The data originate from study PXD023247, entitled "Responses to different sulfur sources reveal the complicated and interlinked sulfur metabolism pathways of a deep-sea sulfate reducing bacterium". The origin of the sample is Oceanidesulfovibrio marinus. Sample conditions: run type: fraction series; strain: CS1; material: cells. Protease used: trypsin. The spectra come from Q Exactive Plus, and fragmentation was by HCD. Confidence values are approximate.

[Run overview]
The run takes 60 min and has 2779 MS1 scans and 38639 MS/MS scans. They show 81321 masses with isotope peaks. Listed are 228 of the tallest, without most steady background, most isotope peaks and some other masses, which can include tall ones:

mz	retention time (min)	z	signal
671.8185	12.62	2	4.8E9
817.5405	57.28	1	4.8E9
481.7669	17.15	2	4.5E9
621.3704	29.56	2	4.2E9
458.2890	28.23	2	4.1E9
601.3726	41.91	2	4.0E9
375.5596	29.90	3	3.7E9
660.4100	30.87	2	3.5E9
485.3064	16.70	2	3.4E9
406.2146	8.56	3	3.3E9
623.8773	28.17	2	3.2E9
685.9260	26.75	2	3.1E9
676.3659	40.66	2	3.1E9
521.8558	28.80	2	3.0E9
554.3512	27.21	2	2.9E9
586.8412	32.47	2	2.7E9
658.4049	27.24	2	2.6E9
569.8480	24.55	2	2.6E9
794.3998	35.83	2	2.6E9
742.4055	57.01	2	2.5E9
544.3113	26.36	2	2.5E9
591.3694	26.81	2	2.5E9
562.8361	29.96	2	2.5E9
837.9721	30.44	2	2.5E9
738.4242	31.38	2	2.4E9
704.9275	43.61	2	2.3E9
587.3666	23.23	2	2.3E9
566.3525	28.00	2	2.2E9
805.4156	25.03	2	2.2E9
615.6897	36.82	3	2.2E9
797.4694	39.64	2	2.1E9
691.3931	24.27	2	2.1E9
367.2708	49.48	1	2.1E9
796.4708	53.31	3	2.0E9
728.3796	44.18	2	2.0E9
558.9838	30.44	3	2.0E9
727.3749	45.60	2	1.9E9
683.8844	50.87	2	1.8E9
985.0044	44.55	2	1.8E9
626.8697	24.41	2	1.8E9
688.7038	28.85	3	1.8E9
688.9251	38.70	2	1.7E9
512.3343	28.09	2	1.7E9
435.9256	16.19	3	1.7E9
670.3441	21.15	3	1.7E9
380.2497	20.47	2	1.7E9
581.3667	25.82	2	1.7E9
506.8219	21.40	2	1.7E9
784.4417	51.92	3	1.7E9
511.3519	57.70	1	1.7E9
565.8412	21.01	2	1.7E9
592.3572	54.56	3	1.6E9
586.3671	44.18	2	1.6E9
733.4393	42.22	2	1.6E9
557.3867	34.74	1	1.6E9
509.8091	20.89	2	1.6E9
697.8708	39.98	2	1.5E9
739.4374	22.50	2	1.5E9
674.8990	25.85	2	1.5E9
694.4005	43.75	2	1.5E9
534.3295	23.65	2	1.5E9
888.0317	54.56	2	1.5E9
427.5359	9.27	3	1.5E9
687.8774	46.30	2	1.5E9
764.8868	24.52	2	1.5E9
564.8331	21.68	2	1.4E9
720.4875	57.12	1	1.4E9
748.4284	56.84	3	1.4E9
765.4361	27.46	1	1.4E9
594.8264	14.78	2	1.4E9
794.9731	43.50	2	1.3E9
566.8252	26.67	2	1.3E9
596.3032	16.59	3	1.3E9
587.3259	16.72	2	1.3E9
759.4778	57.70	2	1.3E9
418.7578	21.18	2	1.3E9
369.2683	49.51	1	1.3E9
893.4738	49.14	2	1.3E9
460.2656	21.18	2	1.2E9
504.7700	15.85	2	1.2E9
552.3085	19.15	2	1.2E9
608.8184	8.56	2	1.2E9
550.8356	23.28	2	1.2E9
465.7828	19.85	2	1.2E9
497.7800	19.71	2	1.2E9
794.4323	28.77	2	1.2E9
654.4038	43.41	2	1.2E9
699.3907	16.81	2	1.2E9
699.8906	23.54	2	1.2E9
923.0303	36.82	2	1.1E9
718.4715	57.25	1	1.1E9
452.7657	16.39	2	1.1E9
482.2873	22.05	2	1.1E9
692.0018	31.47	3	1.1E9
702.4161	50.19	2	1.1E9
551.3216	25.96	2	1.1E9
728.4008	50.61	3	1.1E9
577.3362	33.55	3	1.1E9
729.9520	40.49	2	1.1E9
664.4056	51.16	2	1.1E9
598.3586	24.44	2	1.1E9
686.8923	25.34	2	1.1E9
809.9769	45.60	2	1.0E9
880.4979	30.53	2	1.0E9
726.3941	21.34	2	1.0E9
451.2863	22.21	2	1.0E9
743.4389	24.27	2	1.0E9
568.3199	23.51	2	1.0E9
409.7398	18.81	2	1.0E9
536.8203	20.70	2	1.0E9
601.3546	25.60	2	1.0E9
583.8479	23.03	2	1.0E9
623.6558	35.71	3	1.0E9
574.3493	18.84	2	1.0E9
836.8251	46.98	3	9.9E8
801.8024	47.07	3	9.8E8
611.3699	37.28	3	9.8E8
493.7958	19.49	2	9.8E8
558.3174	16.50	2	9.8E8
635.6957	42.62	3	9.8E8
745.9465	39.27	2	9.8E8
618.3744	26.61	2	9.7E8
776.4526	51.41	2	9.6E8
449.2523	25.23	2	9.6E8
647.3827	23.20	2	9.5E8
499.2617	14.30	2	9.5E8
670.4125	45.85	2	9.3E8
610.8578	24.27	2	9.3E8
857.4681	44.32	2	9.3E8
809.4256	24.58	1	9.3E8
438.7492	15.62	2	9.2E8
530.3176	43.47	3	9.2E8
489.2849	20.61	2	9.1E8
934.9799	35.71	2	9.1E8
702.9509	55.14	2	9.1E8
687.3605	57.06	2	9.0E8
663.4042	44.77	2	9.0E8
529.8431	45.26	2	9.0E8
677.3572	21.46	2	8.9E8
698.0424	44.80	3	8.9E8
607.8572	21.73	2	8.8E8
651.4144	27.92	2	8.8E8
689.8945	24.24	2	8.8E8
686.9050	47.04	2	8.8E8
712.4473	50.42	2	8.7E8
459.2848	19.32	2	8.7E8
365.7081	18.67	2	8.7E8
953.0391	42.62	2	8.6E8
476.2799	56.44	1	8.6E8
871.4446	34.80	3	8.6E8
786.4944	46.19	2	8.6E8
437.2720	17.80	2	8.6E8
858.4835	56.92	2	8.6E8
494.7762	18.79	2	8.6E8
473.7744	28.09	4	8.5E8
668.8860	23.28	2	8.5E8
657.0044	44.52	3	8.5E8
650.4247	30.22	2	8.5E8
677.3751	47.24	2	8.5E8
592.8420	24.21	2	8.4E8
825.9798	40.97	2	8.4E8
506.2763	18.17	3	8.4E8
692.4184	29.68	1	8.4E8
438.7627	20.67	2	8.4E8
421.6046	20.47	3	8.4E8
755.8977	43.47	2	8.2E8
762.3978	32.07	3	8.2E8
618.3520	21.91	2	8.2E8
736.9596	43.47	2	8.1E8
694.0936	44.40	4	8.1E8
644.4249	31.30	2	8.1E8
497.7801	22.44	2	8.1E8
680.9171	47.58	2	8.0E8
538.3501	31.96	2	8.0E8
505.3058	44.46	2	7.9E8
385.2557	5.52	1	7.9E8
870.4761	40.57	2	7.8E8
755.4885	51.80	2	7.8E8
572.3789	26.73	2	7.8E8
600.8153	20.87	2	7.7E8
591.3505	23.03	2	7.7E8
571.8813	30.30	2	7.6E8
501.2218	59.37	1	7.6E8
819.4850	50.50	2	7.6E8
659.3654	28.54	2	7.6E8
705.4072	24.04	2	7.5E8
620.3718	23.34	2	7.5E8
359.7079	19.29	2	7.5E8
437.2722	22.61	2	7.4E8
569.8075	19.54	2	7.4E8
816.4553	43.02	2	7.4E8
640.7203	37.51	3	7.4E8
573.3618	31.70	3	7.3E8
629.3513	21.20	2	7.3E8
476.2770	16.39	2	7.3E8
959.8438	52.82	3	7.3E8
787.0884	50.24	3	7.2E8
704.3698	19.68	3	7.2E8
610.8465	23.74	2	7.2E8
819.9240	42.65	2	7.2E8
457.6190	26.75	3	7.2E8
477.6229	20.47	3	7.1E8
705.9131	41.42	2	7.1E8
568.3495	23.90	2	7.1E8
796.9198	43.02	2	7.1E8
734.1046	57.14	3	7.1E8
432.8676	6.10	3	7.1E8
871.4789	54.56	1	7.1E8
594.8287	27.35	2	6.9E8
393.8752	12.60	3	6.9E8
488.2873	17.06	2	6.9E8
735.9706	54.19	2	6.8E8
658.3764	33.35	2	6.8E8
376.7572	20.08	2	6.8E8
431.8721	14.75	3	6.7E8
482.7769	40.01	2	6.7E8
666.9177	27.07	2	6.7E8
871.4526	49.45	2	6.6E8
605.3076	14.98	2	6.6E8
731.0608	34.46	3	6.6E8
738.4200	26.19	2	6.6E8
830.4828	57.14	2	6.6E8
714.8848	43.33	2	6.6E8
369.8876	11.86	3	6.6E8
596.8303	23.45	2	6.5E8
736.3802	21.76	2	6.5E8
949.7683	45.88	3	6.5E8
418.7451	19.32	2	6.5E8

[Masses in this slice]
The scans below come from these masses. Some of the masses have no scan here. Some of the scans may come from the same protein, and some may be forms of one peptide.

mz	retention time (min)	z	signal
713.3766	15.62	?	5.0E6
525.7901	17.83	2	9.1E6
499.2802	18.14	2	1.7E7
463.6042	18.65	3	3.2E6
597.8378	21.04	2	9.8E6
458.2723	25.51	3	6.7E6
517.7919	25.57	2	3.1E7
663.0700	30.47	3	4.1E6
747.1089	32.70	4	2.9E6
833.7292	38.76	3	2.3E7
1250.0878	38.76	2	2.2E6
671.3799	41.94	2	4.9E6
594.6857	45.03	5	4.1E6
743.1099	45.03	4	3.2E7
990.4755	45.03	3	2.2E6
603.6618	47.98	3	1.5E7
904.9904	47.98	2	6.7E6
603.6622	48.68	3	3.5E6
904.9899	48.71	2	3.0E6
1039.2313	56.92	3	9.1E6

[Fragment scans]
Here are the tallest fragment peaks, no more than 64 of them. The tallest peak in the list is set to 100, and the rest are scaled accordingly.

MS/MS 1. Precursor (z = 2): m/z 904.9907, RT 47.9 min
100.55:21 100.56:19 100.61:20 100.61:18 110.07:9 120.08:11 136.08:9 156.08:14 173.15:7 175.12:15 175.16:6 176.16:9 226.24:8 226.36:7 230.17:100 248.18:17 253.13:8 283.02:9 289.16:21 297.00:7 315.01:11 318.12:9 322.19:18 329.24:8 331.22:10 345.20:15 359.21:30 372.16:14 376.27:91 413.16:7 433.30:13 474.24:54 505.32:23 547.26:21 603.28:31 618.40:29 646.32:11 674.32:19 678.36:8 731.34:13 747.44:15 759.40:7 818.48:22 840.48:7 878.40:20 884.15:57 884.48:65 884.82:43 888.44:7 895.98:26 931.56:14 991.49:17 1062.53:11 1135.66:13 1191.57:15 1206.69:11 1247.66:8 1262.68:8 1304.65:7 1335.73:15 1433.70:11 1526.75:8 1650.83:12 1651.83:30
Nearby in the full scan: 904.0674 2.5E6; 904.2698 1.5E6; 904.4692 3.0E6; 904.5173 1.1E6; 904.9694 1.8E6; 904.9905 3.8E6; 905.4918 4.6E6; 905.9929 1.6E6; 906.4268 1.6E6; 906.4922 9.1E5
Annotation:
mz,ion
376.27,y_1 +K(+229.16)
505.32,y_2 +E
618.40,y_3 +L
747.44,y_4 +E
818.48,y_5 +A
931.56,y_6 +L
1135.66,y_8 +GF
1206.69,y_9 +A
1335.73,y_10 +E
359.21,b_1 +(+229.16)-E
474.24,b_2 +N(+0.98)
603.28,b_3 +E
674.32,b_4 +A
731.34,b_5 +G
878.40,b_6 +F
991.49,b_7 +L
1062.53,b_8 +A
1191.57,b_9 +E
1304.65,b_10 +L
1433.70,b_11 +E
331.22,a_1
646.32,a_4
895.98,precursor-H2O++
120.08,F immonium
230.17,cleaved tag
Peptide candidates: {"(+229.16)-EN(+0.98)EAGFLAELEK(+229.16)": "firm, 99%"}
Source protein: TRAP transporter substrate-binding protein (E8L03_18850, A0ABX6NJM5)

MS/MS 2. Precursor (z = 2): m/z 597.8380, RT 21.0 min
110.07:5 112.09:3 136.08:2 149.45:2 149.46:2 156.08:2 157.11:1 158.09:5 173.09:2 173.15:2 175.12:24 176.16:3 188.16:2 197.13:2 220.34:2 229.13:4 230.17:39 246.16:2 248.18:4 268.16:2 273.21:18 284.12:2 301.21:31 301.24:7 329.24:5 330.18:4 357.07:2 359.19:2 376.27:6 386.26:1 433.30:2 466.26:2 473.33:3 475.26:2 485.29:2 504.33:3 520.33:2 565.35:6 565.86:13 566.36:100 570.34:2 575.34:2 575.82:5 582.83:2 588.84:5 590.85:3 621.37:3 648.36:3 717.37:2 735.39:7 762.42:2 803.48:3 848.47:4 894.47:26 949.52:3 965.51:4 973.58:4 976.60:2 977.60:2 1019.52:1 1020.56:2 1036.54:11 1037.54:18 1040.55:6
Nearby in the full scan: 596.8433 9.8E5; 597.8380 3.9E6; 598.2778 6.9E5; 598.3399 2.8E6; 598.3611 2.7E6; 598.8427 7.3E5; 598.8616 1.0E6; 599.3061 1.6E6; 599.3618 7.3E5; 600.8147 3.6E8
Annotation:
mz,ion
175.12,y_1 +R
246.16,y_2 +A
894.47,y_8
301.21,b_1 +(+229.16)-A
485.29,b_3 +PS
648.36,b_4 +Y
735.39,b_5 +S
848.47,b_6 +I
949.52,b_7 +T
1020.56,b_8 +A
157.11,y_1-H2O
158.09,y_1-NH3
229.13,y_2-NH3
330.18,y_3-NH3
717.37,b_5-H2O
273.21,a_1
588.84,precursor-H2O++
112.09,R-NH3 immonium
136.08,Y immonium
230.17,cleaved tag
Peptide candidates: {"(+229.16)-APSYSITAR": "firm, 99%"}
Source protein: DUF3473 domain-containing protein (DQK91_12425, A0A6P1ZJR9)

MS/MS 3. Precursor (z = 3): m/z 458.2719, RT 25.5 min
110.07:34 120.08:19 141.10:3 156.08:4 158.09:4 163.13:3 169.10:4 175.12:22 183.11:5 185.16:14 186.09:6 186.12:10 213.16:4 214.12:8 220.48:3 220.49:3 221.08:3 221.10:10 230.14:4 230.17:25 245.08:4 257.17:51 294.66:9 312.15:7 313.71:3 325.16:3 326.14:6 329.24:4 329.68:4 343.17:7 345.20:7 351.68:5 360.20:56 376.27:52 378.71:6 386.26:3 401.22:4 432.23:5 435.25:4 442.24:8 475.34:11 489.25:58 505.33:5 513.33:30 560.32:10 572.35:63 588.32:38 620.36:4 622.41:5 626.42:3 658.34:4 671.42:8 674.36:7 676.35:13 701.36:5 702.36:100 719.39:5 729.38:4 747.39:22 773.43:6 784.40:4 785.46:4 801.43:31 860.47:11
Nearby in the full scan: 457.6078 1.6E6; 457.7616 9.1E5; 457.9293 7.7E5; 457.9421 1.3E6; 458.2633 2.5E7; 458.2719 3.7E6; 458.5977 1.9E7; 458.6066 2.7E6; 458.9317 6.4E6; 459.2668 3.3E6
Annotation:
mz,ion
376.27,y_1 +K(+229.16)
513.33,y_2 +H
257.17,y_2++
626.42,y_3 +L
313.71,y_3++
329.24,b_1 +(+229.16)-V
676.35,b_4 +MES
747.39,b_5 +A
860.47,b_6 +L
658.34,b_4-H2O
729.38,b_5-H2O
719.39,a_5
110.07,H immonium
230.17,cleaved tag
Peptide candidates: {"(+229.16)-VMESALHK(+229.16)": "good, 95%"}
Source protein: TRAP transporter substrate-binding protein (E8L03_18850, A0ABX6NJM5)

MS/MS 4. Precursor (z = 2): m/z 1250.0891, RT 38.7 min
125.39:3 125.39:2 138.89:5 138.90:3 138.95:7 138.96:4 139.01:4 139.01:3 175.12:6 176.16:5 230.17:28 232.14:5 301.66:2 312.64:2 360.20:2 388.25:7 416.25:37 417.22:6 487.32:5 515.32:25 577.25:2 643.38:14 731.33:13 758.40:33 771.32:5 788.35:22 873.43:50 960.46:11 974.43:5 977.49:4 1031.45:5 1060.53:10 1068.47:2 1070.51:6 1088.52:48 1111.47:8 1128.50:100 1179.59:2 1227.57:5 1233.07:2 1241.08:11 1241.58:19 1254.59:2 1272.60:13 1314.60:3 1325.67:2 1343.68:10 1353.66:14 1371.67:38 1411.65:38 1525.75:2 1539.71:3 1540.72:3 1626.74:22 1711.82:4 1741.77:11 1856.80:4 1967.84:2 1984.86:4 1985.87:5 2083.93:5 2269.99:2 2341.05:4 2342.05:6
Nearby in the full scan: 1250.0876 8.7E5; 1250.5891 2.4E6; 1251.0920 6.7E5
Annotation:
mz,ion
175.12,y_1 +R
232.14,y_2 +G
360.20,y_3 +Q
417.22,y_4 +G
577.25,y_5 +C(+57.02)
731.33,y_7 +PG
788.35,y_8 +G
974.43,y_9 +W
1031.45,y_10 +G
1128.50,y_11 +P
1227.57,y_12 +V
1314.60,y_13 +S
1411.65,y_14 +P
1539.71,y_15 +Q
1626.74,y_16 +S
1741.77,y_17 +D
1856.80,y_18 +D
1984.86,y_19 +Q
2083.93,y_20 +V
416.25,b_1 +(+229.16)-W
515.32,b_2 +V
643.38,b_3 +Q
758.40,b_4 +D
873.43,b_5 +D
960.46,b_6 +S
1088.52,b_7 +Q
1272.60,b_9 +PS
1371.67,b_10 +V
1525.75,b_12 +PG
1711.82,b_13 +W
771.32,y_8-NH3
1111.47,y_11-NH3
1967.84,y_19-NH3
1070.51,b_7-H2O
1254.59,b_9-H2O
1353.66,b_10-H2O
388.25,a_1
487.32,a_2
1060.53,a_7
1343.68,a_10
1241.08,precursor-H2O++
1241.58,precursor-NH3++
230.17,cleaved tag
1540.72,y_15 iso1
1985.87,y_19 iso1
Peptide candidates: {"(+229.16)-WVQDDSQPSVPGWGPGC(+57.02)GQGR": "firm, 99%"}
Source protein: Dinitrogenase iron-molybdenum cofactor biosynthesis domain-containing protein (DQK91_17265, A0A6P1ZC22)

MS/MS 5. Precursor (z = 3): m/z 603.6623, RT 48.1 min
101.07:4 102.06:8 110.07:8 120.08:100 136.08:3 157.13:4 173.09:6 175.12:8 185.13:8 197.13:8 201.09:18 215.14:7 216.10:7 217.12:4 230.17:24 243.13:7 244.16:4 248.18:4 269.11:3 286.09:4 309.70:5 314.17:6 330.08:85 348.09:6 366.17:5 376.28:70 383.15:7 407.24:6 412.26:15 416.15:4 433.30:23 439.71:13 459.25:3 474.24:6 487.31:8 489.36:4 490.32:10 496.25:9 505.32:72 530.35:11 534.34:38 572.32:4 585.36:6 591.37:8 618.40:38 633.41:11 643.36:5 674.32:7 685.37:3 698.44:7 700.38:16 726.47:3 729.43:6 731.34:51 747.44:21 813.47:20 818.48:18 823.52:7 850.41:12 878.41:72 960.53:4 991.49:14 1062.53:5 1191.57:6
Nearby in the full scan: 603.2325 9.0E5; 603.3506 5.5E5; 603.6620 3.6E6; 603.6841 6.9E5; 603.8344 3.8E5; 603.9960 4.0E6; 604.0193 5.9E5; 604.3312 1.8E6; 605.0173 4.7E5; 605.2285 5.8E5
Same neutral mass as scan 1, in a different charge state and at about the same time. Recurring here: scan 1's b_7, b_8, b_9, y_1, y_2, y_3, y_4 and y_5.
Annotation:
mz,ion
376.28,y_1 +K(+229.16)
505.32,y_2 +E
618.40,y_3 +L
309.70,y_3++
747.44,y_4 +E
818.48,y_5 +A
474.24,b_2 +(+229.16)-EN(+0.98)
674.32,b_4 +EA
731.34,b_5 +G
878.41,b_6 +F
991.49,b_7 +L
1062.53,b_8 +A
1191.57,b_9 +E
487.31,y_2-H2O
244.16,y_2-H2O++
729.43,y_4-H2O
850.41,a_6
157.13,int LA-CO
173.09,int EA-CO
185.13,int LA
201.09,int EA
215.14,int EL-CO
243.13,int EL
314.17,int LAE
102.06,E immonium
120.08,F immonium
230.17,cleaved tag
Peptide candidates: {"(+229.16)-EN(+0.98)EAGFLAELEK(+229.16)": "firm, 98%"}
Source protein: TRAP transporter substrate-binding protein (E8L03_18850, A0ABX6NJM5)

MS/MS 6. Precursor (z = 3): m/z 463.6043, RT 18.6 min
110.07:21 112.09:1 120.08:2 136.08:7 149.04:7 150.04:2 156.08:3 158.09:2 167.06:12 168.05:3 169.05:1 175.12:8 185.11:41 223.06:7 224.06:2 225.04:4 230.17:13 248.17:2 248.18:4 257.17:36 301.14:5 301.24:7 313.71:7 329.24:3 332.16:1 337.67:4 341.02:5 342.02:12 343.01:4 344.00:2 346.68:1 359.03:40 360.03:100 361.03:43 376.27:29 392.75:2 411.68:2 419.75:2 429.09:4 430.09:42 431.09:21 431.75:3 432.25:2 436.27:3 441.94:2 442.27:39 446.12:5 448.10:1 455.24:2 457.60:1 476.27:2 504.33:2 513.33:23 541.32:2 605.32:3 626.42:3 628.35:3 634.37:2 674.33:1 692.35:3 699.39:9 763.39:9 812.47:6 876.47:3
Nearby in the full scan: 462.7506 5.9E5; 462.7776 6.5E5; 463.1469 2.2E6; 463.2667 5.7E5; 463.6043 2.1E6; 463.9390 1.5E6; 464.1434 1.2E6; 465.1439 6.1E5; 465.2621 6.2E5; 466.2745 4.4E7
Relative to scan 3, the neutral mass is about 16.00 Da heavier. Recurring here: that scan's b_1, y_1, y_2, y_2++, y_3 and y_3++. Moved by the same mass: scan 3's b_4 to 692.35, b_5 to 763.39, b_6 to 876.47.
Annotation:
mz,ion
376.27,y_1 +K(+229.16)
513.33,y_2 +H
257.17,y_2++
626.42,y_3 +L
313.71,y_3++
392.75,y_5++ +SA
329.24,b_1 +(+229.16)-V
476.27,b_2 +M(+15.99)
605.32,b_3 +E
692.35,b_4 +S
763.39,b_5 +A
876.47,b_6 +L
541.32,b_3-CH4SO
628.35,b_4-CH4SO
674.33,b_4-H2O
699.39,b_5-CH4SO
812.47,b_6-CH4SO
301.24,a_1
442.27,precursor-CH4SO+++
457.60,precursor-H2O+++
110.07,H immonium
230.17,cleaved tag
Peptide candidates: {"(+229.16)-VM(+15.99)ESALHK(+229.16)": "firm, 99%"}
Source protein: TRAP transporter substrate-binding protein (E8L03_18850, A0ABX6NJM5)

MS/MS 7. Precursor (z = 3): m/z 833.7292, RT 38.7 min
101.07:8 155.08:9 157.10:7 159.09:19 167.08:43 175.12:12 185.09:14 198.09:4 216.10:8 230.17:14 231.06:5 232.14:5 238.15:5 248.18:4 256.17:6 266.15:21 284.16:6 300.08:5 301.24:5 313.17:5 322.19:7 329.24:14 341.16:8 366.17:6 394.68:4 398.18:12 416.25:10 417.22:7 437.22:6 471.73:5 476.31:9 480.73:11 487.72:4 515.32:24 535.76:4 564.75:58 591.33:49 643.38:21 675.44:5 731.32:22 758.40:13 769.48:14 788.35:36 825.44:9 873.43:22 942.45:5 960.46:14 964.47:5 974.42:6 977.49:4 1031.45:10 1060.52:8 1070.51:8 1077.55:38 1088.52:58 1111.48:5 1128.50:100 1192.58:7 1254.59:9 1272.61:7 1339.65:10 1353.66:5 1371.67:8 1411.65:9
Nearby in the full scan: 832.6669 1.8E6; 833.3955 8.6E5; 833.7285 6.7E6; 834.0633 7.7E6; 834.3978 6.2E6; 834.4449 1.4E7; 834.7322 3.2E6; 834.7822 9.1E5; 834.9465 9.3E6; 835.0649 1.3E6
Same neutral mass as scan 4, at another charge and at about the same time. Shared peaks include scan 4's y_2, y_4, y_7, y_8, y_9, y_10, y_11 and y_14.
Annotation:
mz,ion
175.12,y_1 +R
232.14,y_2 +G
417.22,y_4 +GQ
731.32,y_7 +PGC(+57.02)
366.17,y_7++
788.35,y_8 +G
394.68,y_8++
974.42,y_9 +W
487.72,y_9++
1031.45,y_10 +G
1128.50,y_11 +P
564.75,y_11++
1411.65,y_14 +PSV
416.25,b_1 +(+229.16)-W
515.32,b_2 +V
643.38,b_3 +Q
758.40,b_4 +D
873.43,b_5 +D
960.46,b_6 +S
1088.52,b_7 +Q
1272.61,b_9 +PS
1371.67,b_10 +V
1111.48,y_11-NH3
942.45,b_6-H2O
1070.51,b_7-H2O
1254.59,b_9-H2O
1353.66,b_10-H2O
1060.52,a_7
155.08,int PG
157.10,int PS-CO
167.08,int PS-H2O
185.09,int PS
198.09,int SQ-H2O
216.10,int SQ
231.06,int DD
266.15,int PSV-H2O
284.16,int PSV
341.16,int PGW
398.18,int PGWG
101.07,Q immonium
159.09,W immonium
230.17,cleaved tag
Peptide candidates: {"(+229.16)-WVQDDSQPSVPGWGPGC(+57.02)GQGR": "firm, 99%"}
Source protein: Dinitrogenase iron-molybdenum cofactor biosynthesis domain-containing protein (DQK91_17265, A0A6P1ZC22)

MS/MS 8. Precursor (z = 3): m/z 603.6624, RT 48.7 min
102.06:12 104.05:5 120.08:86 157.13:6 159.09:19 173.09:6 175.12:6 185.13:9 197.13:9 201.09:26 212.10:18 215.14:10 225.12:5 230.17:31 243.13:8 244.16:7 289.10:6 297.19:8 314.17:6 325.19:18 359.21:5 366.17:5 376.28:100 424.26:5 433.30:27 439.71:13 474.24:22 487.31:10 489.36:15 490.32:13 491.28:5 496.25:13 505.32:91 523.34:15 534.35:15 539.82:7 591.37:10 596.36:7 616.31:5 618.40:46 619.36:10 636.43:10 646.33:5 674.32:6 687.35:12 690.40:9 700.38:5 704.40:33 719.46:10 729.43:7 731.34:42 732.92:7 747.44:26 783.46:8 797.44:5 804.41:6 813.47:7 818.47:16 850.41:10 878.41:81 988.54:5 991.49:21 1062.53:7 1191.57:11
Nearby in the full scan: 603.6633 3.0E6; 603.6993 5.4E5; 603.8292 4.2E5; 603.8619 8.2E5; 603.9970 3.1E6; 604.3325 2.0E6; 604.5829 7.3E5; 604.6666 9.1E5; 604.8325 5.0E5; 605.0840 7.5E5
Same precursor as scan 5. Shared peaks include that scan's b_6, b_7, b_8, b_9, y_1, y_2, y_3 and y_4.
Annotation:
mz,ion
376.28,y_1 +K(+229.16)
505.32,y_2 +E
618.40,y_3 +L
747.44,y_4 +E
539.82,y_7++ +FLA
359.21,b_1 +(+229.16)-E
474.24,b_2 +N(+0.98)
674.32,b_4 +EA
731.34,b_5 +G
878.41,b_6 +F
991.49,b_7 +L
1062.53,b_8 +A
1191.57,b_9 +E
487.31,y_2-H2O
244.16,y_2-H2O++
729.43,y_4-H2O
646.33,a_4
850.41,a_6
157.13,int LA-CO
173.09,int EA-CO
185.13,int LA
201.09,int EA
215.14,int EL-CO
225.12,int EL-H2O
243.13,int EL
314.17,int LAE
102.06,E immonium
120.08,F immonium
230.17,cleaved tag
Peptide candidates: {"(+229.16)-EN(+0.98)EAGFLAELEK(+229.16)": "firm, 99%"}
Source protein: TRAP transporter substrate-binding protein (E8L03_18850, A0ABX6NJM5)

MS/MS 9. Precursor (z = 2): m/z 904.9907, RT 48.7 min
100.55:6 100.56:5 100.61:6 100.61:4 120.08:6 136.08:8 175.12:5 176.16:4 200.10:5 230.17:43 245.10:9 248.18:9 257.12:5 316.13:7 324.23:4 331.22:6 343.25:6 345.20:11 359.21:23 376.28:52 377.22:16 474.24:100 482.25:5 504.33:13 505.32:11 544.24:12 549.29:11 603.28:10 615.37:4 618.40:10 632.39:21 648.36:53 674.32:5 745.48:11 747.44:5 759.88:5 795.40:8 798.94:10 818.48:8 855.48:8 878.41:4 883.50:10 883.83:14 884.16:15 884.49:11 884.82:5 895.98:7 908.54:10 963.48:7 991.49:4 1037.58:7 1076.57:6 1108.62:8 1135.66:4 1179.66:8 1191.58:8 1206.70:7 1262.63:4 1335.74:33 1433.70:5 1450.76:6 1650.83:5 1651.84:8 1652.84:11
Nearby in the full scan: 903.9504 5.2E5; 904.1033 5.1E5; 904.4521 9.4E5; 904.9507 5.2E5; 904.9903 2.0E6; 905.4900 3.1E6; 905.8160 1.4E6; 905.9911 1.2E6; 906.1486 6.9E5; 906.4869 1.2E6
The same precursor as scan 1. Recurring here: that scan's y_1, y_2, y_3, y_4, y_5, y_8, y_9 and y_10.
Annotation:
mz,ion
376.28,y_1 +K(+229.16)
505.32,y_2 +E
618.40,y_3 +L
747.44,y_4 +E
818.48,y_5 +A
1135.66,y_8 +GFL
1206.70,y_9 +A
1335.74,y_10 +E
1450.76,y_11 +N(+0.98)
359.21,b_1 +(+229.16)-E
474.24,b_2 +N(+0.98)
603.28,b_3 +E
674.32,b_4 +A
878.41,b_6 +GF
991.49,b_7 +L
1191.58,b_9 +AE
1433.70,b_11 +LE
331.22,a_1
895.98,precursor-H2O++
120.08,F immonium
230.17,cleaved tag
Peptide candidates: {"(+229.16)-EN(+0.98)EAGFLAELEK(+229.16)": "firm, 99%"}
Source protein: TRAP transporter substrate-binding protein (E8L03_18850, A0ABX6NJM5)

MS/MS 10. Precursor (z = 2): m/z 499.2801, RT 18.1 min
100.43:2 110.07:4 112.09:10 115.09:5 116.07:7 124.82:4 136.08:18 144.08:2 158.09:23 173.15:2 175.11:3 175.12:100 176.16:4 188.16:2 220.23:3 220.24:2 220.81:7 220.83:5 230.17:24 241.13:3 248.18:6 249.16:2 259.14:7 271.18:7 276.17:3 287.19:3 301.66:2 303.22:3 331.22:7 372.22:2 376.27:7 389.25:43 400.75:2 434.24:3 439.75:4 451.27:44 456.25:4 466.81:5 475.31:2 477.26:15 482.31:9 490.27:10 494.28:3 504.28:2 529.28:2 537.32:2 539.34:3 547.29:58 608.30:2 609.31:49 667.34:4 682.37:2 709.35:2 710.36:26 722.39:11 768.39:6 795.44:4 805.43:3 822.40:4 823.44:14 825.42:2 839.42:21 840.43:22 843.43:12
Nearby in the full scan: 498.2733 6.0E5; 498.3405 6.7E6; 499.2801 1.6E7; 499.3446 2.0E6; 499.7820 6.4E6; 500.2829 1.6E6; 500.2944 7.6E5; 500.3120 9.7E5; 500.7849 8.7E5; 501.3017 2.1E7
Annotation: -
Peptide candidates: none found

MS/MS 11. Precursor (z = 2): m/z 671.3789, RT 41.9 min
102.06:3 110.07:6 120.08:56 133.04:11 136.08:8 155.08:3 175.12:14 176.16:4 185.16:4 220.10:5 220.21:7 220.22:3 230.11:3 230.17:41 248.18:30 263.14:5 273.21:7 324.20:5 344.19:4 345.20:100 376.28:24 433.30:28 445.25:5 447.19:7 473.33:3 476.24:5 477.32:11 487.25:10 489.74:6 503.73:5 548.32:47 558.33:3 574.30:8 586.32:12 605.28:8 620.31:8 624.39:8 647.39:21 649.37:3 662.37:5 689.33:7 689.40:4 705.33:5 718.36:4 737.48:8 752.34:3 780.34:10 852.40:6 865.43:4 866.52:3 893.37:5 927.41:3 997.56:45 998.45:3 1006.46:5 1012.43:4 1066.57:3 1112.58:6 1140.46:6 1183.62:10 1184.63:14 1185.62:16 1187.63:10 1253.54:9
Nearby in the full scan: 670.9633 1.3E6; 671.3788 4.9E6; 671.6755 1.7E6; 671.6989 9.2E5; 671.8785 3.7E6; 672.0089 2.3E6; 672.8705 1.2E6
Annotation:
mz,ion
376.28,y_1 +K(+229.16)
477.32,y_2 +T
624.39,y_3 +F
737.48,y_4 +L
866.52,y_5 +E
997.56,y_6 +M
345.20,b_1 +(+229.16)-N(+0.98)
476.24,b_2 +M
605.28,b_3 +E
718.36,b_4 +L
865.43,b_5 +F
662.37,precursor-H2O++
102.06,E immonium
120.08,F immonium
230.17,cleaved tag
Peptide candidates: {"(+229.16)-N(+0.98)MELFTK(+229.16)": "firm, 99%"}
Source protein: TRAP transporter substrate-binding protein (E8L03_18850, A0ABX6NJM5)

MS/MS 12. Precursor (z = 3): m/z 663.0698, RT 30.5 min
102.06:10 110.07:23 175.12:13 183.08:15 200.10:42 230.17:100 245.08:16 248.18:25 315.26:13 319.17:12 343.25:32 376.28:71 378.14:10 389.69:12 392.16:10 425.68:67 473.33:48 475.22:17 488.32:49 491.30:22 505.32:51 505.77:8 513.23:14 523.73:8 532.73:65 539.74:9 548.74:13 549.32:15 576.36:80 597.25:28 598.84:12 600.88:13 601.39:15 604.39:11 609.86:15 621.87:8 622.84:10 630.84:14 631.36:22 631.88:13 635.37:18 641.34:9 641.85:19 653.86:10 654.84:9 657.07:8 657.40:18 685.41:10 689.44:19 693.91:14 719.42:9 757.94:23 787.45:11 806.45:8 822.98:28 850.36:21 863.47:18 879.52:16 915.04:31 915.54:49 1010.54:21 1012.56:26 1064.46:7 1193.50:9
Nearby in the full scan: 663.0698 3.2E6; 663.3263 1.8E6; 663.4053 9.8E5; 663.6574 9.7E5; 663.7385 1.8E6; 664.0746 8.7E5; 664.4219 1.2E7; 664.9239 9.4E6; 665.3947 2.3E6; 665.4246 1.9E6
Annotation:
mz,ion
376.28,y_1 +K(+229.16)
473.33,y_2 +P
601.39,y_3 +Q
787.45,y_5 +GE
1012.56,y_8 +PGA
685.41,y_9++ +K(+229.16)
822.98,y_11++ +FQ
343.25,b_1 +(+229.16)-I
488.32,b_4++ +FQK(+229.16)
600.88,b_7++ +PGA
693.91,b_9++ +GE
757.94,b_10++ +Q
315.26,a_1
657.07,precursor-H2O+++
657.40,precursor-NH3+++
102.06,E immonium
230.17,cleaved tag
Peptide candidates: {"(+229.16)-IFQK(+229.16)PGAGEQPK(+229.16)": "firm, 99%"}
Source protein: Chemotaxis protein (DQK91_14325, A0A6P1ZI13)

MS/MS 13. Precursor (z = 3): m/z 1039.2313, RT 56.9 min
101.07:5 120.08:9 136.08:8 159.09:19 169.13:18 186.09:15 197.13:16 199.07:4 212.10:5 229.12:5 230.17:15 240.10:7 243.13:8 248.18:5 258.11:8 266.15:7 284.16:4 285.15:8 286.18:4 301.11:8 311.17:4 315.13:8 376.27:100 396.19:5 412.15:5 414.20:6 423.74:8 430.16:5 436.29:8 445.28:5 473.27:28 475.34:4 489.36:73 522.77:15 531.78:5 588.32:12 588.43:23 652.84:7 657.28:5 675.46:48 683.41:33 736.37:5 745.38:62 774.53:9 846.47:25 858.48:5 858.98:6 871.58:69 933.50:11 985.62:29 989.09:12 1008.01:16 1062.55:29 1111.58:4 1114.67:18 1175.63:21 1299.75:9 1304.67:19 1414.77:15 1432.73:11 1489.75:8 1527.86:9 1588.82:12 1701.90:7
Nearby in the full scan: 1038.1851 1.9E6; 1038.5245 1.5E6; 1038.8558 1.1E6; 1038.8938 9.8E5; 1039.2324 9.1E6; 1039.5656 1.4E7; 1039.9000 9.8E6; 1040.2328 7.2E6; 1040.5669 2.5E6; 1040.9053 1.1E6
Annotation:
mz,ion
376.27,y_1 +K(+229.16)
489.36,y_2 +I
588.43,y_3 +V
675.46,y_4 +S
774.53,y_5 +V
871.58,y_6 +P
436.29,y_6++
985.62,y_7 +N
1114.67,y_8 +E
1299.75,y_10 +GQ
1414.77,y_11 +D
1527.86,y_12 +I
473.27,b_2 +(+229.16)-GW
683.41,b_4 +PI
846.47,b_5 +Y
933.50,b_6 +S
1062.55,b_7 +E
1175.63,b_8 +L
1304.67,b_9 +E
1432.73,b_10 +Q
1489.75,b_11 +G
1588.82,b_12 +V
1701.90,b_13 +I
445.28,a_2
169.13,int PV-CO
186.09,int QG
197.13,int PV
212.10,int NP
229.12,int ID
240.10,int EQ-H2O
243.13,int EL
258.11,int EQ
266.15,int PVS-H2O
284.16,int PVS
285.15,int QGV
286.18,int VSV
301.11,int DGQ
311.17,int NPV
315.13,int EQG
414.20,int EQGV
430.16,int DGQE
101.07,Q immonium
136.08,Y immonium
159.09,W immonium
230.17,cleaved tag
Peptide candidates: {"(+229.16)-GWPIYSELEQGVIDGQENPVSVIK(+229.16)": "firm, 99%"}
Source protein: TRAP transporter substrate-binding protein (E8L03_18850, A0ABX6NJM5)

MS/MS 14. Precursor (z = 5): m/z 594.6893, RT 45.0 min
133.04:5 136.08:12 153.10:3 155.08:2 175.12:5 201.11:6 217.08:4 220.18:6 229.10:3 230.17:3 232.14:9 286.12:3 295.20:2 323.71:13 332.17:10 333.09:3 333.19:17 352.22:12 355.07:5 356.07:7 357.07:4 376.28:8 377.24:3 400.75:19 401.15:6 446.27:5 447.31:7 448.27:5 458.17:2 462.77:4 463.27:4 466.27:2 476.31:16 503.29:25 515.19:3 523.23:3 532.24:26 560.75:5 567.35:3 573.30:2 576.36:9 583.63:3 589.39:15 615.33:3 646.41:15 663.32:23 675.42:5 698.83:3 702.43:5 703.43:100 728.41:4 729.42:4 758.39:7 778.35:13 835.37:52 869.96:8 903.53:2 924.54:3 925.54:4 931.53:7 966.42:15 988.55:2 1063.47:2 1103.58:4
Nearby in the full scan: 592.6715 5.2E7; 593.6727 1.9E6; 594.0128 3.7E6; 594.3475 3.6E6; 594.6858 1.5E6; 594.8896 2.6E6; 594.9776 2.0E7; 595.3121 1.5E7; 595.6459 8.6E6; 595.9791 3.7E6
Annotation:
mz,ion
175.12,y_1 +R
698.83,y_12++
758.39,b_5
230.17,cleaved tag
Peptide candidates: {"(+229.16)-VADENVQAMDTAVSELETATEHSHR": "tentative, 60%", "something unlisted": "tentative, 40%"}
Source protein: Chemotaxis protein (DQK91_14325, A0A6P1ZI13), if the peptide is right
Probable second peptide in the scan: (+229.16)-FVIGGPM(+15.99)GDC(+57.02)GLTGR (3+, m/z 594.64): y_2 232.14, y_3 333.19, y_4 446.27, b_2 476.31, y_5 503.29, b_3 589.39, b_4 646.41, y_6 663.32, b_5 703.43, y_7 778.35, y_8 835.37

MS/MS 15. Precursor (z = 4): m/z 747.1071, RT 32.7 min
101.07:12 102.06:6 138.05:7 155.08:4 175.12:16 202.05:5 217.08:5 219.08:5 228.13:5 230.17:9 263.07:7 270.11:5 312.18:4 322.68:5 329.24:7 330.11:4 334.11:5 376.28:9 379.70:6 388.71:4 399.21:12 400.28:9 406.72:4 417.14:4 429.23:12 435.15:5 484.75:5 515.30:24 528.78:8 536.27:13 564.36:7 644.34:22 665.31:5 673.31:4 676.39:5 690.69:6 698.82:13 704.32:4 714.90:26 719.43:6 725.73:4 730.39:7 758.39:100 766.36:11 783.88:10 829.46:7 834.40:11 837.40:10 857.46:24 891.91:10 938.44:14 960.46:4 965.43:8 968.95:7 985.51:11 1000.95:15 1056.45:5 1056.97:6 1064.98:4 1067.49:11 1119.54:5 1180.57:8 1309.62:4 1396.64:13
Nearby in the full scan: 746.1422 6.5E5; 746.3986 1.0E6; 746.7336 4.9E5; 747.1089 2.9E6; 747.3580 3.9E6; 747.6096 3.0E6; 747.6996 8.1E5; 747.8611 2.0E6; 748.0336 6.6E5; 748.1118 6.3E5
Annotation:
mz,ion
175.12,y_1 +R
312.18,y_2 +H
399.21,y_3 +S
536.27,y_4 +H
665.31,y_5 +E
766.36,y_6 +T
837.40,y_7 +A
938.44,y_8 +T
1067.49,y_9 +E
1180.57,y_10 +L
1309.62,y_11 +E
1396.64,y_12 +S
698.82,y_12++
783.88,y_14++ +AV
834.40,y_15++ +T
891.91,y_16++ +D
965.43,y_17++ +M(+15.99)
1000.95,y_18++ +A
1064.98,y_19++ +Q
329.24,b_1 +(+229.16)-V
400.28,b_2 +A
515.30,b_3 +D
644.34,b_4 +E
758.39,b_5 +N
857.46,b_6 +V
985.51,b_7 +Q
968.95,y_18-CH4SO++
730.39,a_5
829.46,a_6
217.08,int DT
219.08,int AM(+15.99)
228.13,int VQ
263.07,int M(+15.99)D
334.11,int AM(+15.99)D
429.23,int VSEL
435.15,int AM(+15.99)DT
101.07,Q immonium
102.06,E immonium
230.17,cleaved tag
Peptide candidates: {"(+229.16)-VADENVQAM(+15.99)DTAVSELETATEHSHR": "firm, 99%"}
Source protein: Chemotaxis protein (DQK91_14325, A0A6P1ZI13)

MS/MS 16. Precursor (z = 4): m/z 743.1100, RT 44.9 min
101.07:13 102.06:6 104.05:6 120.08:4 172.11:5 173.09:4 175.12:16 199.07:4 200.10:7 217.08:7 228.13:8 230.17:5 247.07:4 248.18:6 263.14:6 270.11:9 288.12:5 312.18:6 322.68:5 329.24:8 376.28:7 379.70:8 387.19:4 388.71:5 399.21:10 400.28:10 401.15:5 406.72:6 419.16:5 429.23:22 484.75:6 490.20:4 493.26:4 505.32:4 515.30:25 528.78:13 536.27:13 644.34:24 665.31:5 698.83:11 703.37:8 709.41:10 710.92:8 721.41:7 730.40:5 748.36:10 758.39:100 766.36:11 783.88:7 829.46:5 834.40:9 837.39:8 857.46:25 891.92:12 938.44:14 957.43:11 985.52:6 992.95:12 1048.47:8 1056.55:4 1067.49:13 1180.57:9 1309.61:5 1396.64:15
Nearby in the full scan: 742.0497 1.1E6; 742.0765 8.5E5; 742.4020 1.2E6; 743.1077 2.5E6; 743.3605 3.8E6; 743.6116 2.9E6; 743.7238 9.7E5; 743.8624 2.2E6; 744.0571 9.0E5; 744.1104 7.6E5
Compared with scan 15, the neutral mass is about 15.99 Da lighter. Shared peaks include scan 15's y_9, y_10, y_11, y_12, y_12++, y_14++, y_15++ and y_16++. Shifted by that mass, divided by the ion's charge: scan 15's y_17++ to 957.43, y_18++ to 992.95.
Annotation:
mz,ion
175.12,y_1 +R
312.18,y_2 +H
399.21,y_3 +S
536.27,y_4 +H
665.31,y_5 +E
766.36,y_6 +T
837.39,y_7 +A
938.44,y_8 +T
1067.49,y_9 +E
1180.57,y_10 +L
1309.61,y_11 +E
1396.64,y_12 +S
698.83,y_12++
748.36,y_13++ +V
783.88,y_14++ +A
834.40,y_15++ +T
891.92,y_16++ +D
957.43,y_17++ +M
992.95,y_18++ +A
329.24,b_1 +(+229.16)-V
400.28,b_2 +A
515.30,b_3 +D
644.34,b_4 +E
758.39,b_5 +N
857.46,b_6 +V
985.52,b_7 +Q
1056.55,b_8 +A
1048.47,y_19-NH3++
829.46,a_6
172.11,int QA-CO
173.09,int TA
199.07,int DT-H2O
200.10,int QA
217.08,int DT
228.13,int VQ
247.07,int MD
270.11,int DTA-H2O
288.12,int DTA
387.19,int DTAV
419.16,int AMDT
429.23,int VSEL
101.07,Q immonium
102.06,E immonium
104.05,M immonium
230.17,cleaved tag
Peptide candidates: {"(+229.16)-VADENVQAMDTAVSELETATEHSHR": "firm, 99%"}
Source protein: Chemotaxis protein (DQK91_14325, A0A6P1ZI13)

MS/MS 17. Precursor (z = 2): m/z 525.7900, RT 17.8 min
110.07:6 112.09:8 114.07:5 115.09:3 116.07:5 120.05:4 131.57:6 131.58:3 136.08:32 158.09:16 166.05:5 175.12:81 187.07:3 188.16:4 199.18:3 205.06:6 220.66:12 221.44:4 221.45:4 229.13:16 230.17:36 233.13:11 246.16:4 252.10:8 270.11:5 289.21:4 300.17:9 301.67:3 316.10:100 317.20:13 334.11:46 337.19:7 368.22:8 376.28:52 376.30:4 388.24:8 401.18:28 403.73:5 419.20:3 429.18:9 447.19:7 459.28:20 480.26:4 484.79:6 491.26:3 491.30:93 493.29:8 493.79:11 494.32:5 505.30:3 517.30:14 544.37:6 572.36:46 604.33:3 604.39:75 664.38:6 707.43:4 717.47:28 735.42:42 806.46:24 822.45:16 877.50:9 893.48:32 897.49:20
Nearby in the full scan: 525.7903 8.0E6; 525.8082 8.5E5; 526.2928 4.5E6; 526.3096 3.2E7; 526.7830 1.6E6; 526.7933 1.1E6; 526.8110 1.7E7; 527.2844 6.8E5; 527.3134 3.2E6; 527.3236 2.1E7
Annotation:
mz,ion
376.28,y_1 +K(+229.16)
491.30,y_2 +D
604.39,y_3 +I
717.47,y_4 +I
187.07,b_2 +EG
334.11,b_3 +M(+15.99)
447.19,b_4 +I
270.11,b_3-CH4SO
316.10,b_3-H2O
429.18,b_4-H2O
419.20,a_4
493.79,precursor-CH4SO++
230.17,cleaved tag
Peptide candidates: {"EGM(+15.99)IIDK(+229.16)": "firm, 99%"}
Source protein: TRAP transporter substrate-binding protein (E8L03_18850, A0ABX6NJM5)

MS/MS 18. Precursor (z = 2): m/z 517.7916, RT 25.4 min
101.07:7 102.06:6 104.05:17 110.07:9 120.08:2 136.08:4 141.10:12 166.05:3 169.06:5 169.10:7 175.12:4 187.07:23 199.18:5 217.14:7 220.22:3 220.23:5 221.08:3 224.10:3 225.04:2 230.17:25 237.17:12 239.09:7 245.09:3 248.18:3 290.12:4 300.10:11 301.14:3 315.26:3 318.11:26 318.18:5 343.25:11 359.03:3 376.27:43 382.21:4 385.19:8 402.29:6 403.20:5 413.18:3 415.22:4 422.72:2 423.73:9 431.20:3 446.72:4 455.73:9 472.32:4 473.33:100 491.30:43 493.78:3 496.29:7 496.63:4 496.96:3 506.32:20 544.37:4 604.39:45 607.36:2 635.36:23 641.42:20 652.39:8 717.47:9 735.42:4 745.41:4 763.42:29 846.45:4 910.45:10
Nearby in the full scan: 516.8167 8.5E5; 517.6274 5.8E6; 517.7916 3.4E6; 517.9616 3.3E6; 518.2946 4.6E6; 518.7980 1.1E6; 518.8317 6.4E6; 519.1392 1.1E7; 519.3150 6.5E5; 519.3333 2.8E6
Relative to scan 17, this peptide measures about 16.00 Da lighter. The peaks in common include that scan's b_2, y_1, y_2, y_3 and y_4. Shifted by that mass: that scan's b_3 to 318.11, b_4 to 431.20.
Annotation:
mz,ion
376.27,y_1 +K(+229.16)
491.30,y_2 +D
604.39,y_3 +I
717.47,y_4 +I
187.07,b_2 +EG
318.11,b_3 +M
431.20,b_4 +I
169.06,b_2-H2O
300.10,b_3-H2O
413.18,b_4-H2O
102.06,a_1
290.12,a_3
403.20,a_4
104.05,M immonium
230.17,cleaved tag
Peptide candidates: {"EGMIIDK(+229.16)": "firm, 98%"}
Source protein: TRAP transporter substrate-binding protein (E8L03_18850, A0ABX6NJM5)

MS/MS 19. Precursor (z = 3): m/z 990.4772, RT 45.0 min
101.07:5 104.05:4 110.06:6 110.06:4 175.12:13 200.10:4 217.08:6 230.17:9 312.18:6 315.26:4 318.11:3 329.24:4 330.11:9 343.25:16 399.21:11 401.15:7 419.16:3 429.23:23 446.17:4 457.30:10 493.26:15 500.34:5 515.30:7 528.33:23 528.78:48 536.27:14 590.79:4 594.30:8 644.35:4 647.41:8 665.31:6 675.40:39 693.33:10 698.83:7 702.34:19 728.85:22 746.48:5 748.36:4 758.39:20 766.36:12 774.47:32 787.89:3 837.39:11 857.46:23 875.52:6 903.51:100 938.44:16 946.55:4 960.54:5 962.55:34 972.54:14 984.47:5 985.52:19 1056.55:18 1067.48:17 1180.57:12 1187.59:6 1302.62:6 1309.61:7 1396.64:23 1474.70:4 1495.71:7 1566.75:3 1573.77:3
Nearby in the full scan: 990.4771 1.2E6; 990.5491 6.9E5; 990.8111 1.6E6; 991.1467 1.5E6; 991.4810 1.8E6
Same neutral mass as scan 16, at another charge and at about the same time. Shared peaks include scan 16's y_7, y_8, y_9, y_10, y_11, y_12, y_12++ and y_13++.
Annotation:
mz,ion
175.12,y_1 +R
312.18,y_2 +H
399.21,y_3 +S
536.27,y_4 +H
665.31,y_5 +E
766.36,y_6 +T
837.39,y_7 +A
938.44,y_8 +T
1067.48,y_9 +E
1180.57,y_10 +L
590.79,y_10++
1309.61,y_11 +E
1396.64,y_12 +S
698.83,y_12++
1495.71,y_13 +V
748.36,y_13++
1566.75,y_14 +A
329.24,b_1 +(+229.16)-V
515.30,b_3 +AD
644.35,b_4 +E
758.39,b_5 +N
857.46,b_6 +V
985.52,b_7 +Q
1056.55,b_8 +A
1187.59,b_9 +M
1302.62,b_10 +D
1474.70,b_12 +TA
1573.77,b_13 +V
984.47,precursor-H2O+++
318.11,int AMD
419.16,int AMDT
429.23,int VSEL
446.17,int QAMD
101.07,Q immonium
104.05,M immonium
230.17,cleaved tag
Peptide candidates: {"(+229.16)-VADENVQAMDTAVSELETATEHSHR": "firm, 99%"}
Source protein: Chemotaxis protein (DQK91_14325, A0A6P1ZI13)

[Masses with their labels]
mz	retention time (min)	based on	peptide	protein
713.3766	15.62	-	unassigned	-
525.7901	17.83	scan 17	EGM(+15.99)IIDK(+229.16)	TRAP transporter substrate-binding protein (A0ABX6NJM5)
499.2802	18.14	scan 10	unassigned	-
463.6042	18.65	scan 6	(+229.16)-VM(+15.99)ESALHK(+229.16)	TRAP transporter substrate-binding protein (A0ABX6NJM5)
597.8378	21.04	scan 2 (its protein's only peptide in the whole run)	(+229.16)-APSYSITAR	DUF3473 domain-containing protein (A0A6P1ZJR9) (rests on one peptide)
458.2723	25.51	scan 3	(+229.16)-VMESALHK(+229.16)	TRAP transporter substrate-binding protein (A0ABX6NJM5)
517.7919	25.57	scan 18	EGMIIDK(+229.16)	TRAP transporter substrate-binding protein (A0ABX6NJM5)
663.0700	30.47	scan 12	(+229.16)-IFQK(+229.16)PGAGEQPK(+229.16)	Chemotaxis protein (A0A6P1ZI13)
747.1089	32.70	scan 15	(+229.16)-VADENVQAM(+15.99)DTAVSELETATEHSHR	Chemotaxis protein (A0A6P1ZI13)
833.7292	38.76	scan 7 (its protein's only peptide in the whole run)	(+229.16)-WVQDDSQPSVPGWGPGC(+57.02)GQGR	Dinitrogenase iron-molybdenum cofactor biosynthesis domain-containing protein (A0A6P1ZC22) (rests on one peptide)
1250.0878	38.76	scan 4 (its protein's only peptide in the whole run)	(+229.16)-WVQDDSQPSVPGWGPGC(+57.02)GQGR	Dinitrogenase iron-molybdenum cofactor biosynthesis domain-containing protein (A0A6P1ZC22) (rests on one peptide)
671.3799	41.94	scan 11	(+229.16)-N(+0.98)MELFTK(+229.16)	TRAP transporter substrate-binding protein (A0ABX6NJM5)
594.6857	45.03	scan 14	(+229.16)-VADENVQAMDTAVSELETATEHSHR (uncertain)	Chemotaxis protein (A0A6P1ZI13), if the peptide is right
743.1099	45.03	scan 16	(+229.16)-VADENVQAMDTAVSELETATEHSHR	Chemotaxis protein (A0A6P1ZI13)
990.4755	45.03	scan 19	(+229.16)-VADENVQAMDTAVSELETATEHSHR	Chemotaxis protein (A0A6P1ZI13)
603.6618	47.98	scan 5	(+229.16)-EN(+0.98)EAGFLAELEK(+229.16)	TRAP transporter substrate-binding protein (A0ABX6NJM5)
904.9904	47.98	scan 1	(+229.16)-EN(+0.98)EAGFLAELEK(+229.16)	TRAP transporter substrate-binding protein (A0ABX6NJM5)
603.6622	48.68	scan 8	(+229.16)-EN(+0.98)EAGFLAELEK(+229.16)	TRAP transporter substrate-binding protein (A0ABX6NJM5)
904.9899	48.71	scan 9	(+229.16)-EN(+0.98)EAGFLAELEK(+229.16)	TRAP transporter substrate-binding protein (A0ABX6NJM5)
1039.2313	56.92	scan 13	(+229.16)-GWPIYSELEQGVIDGQENPVSVIK(+229.16)	TRAP transporter substrate-binding protein (A0ABX6NJM5)

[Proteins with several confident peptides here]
- Scans 1, 3, 5, 6, 8, 9, 11, 13, 17 and 18: 5 peptides of TRAP transporter substrate-binding protein (E8L03_18850, A0ABX6NJM5). These scans cover residues 169-176, 190-213, 271-289 and 305-311 of its 327 residues.
- Scans 12, 15, 16 and 19: 2 peptides of Chemotaxis protein (DQK91_14325, A0A6P1ZI13). These scans cover residues 151-162 and 496-520 of its 604 residues. Scan 14 may belong here too.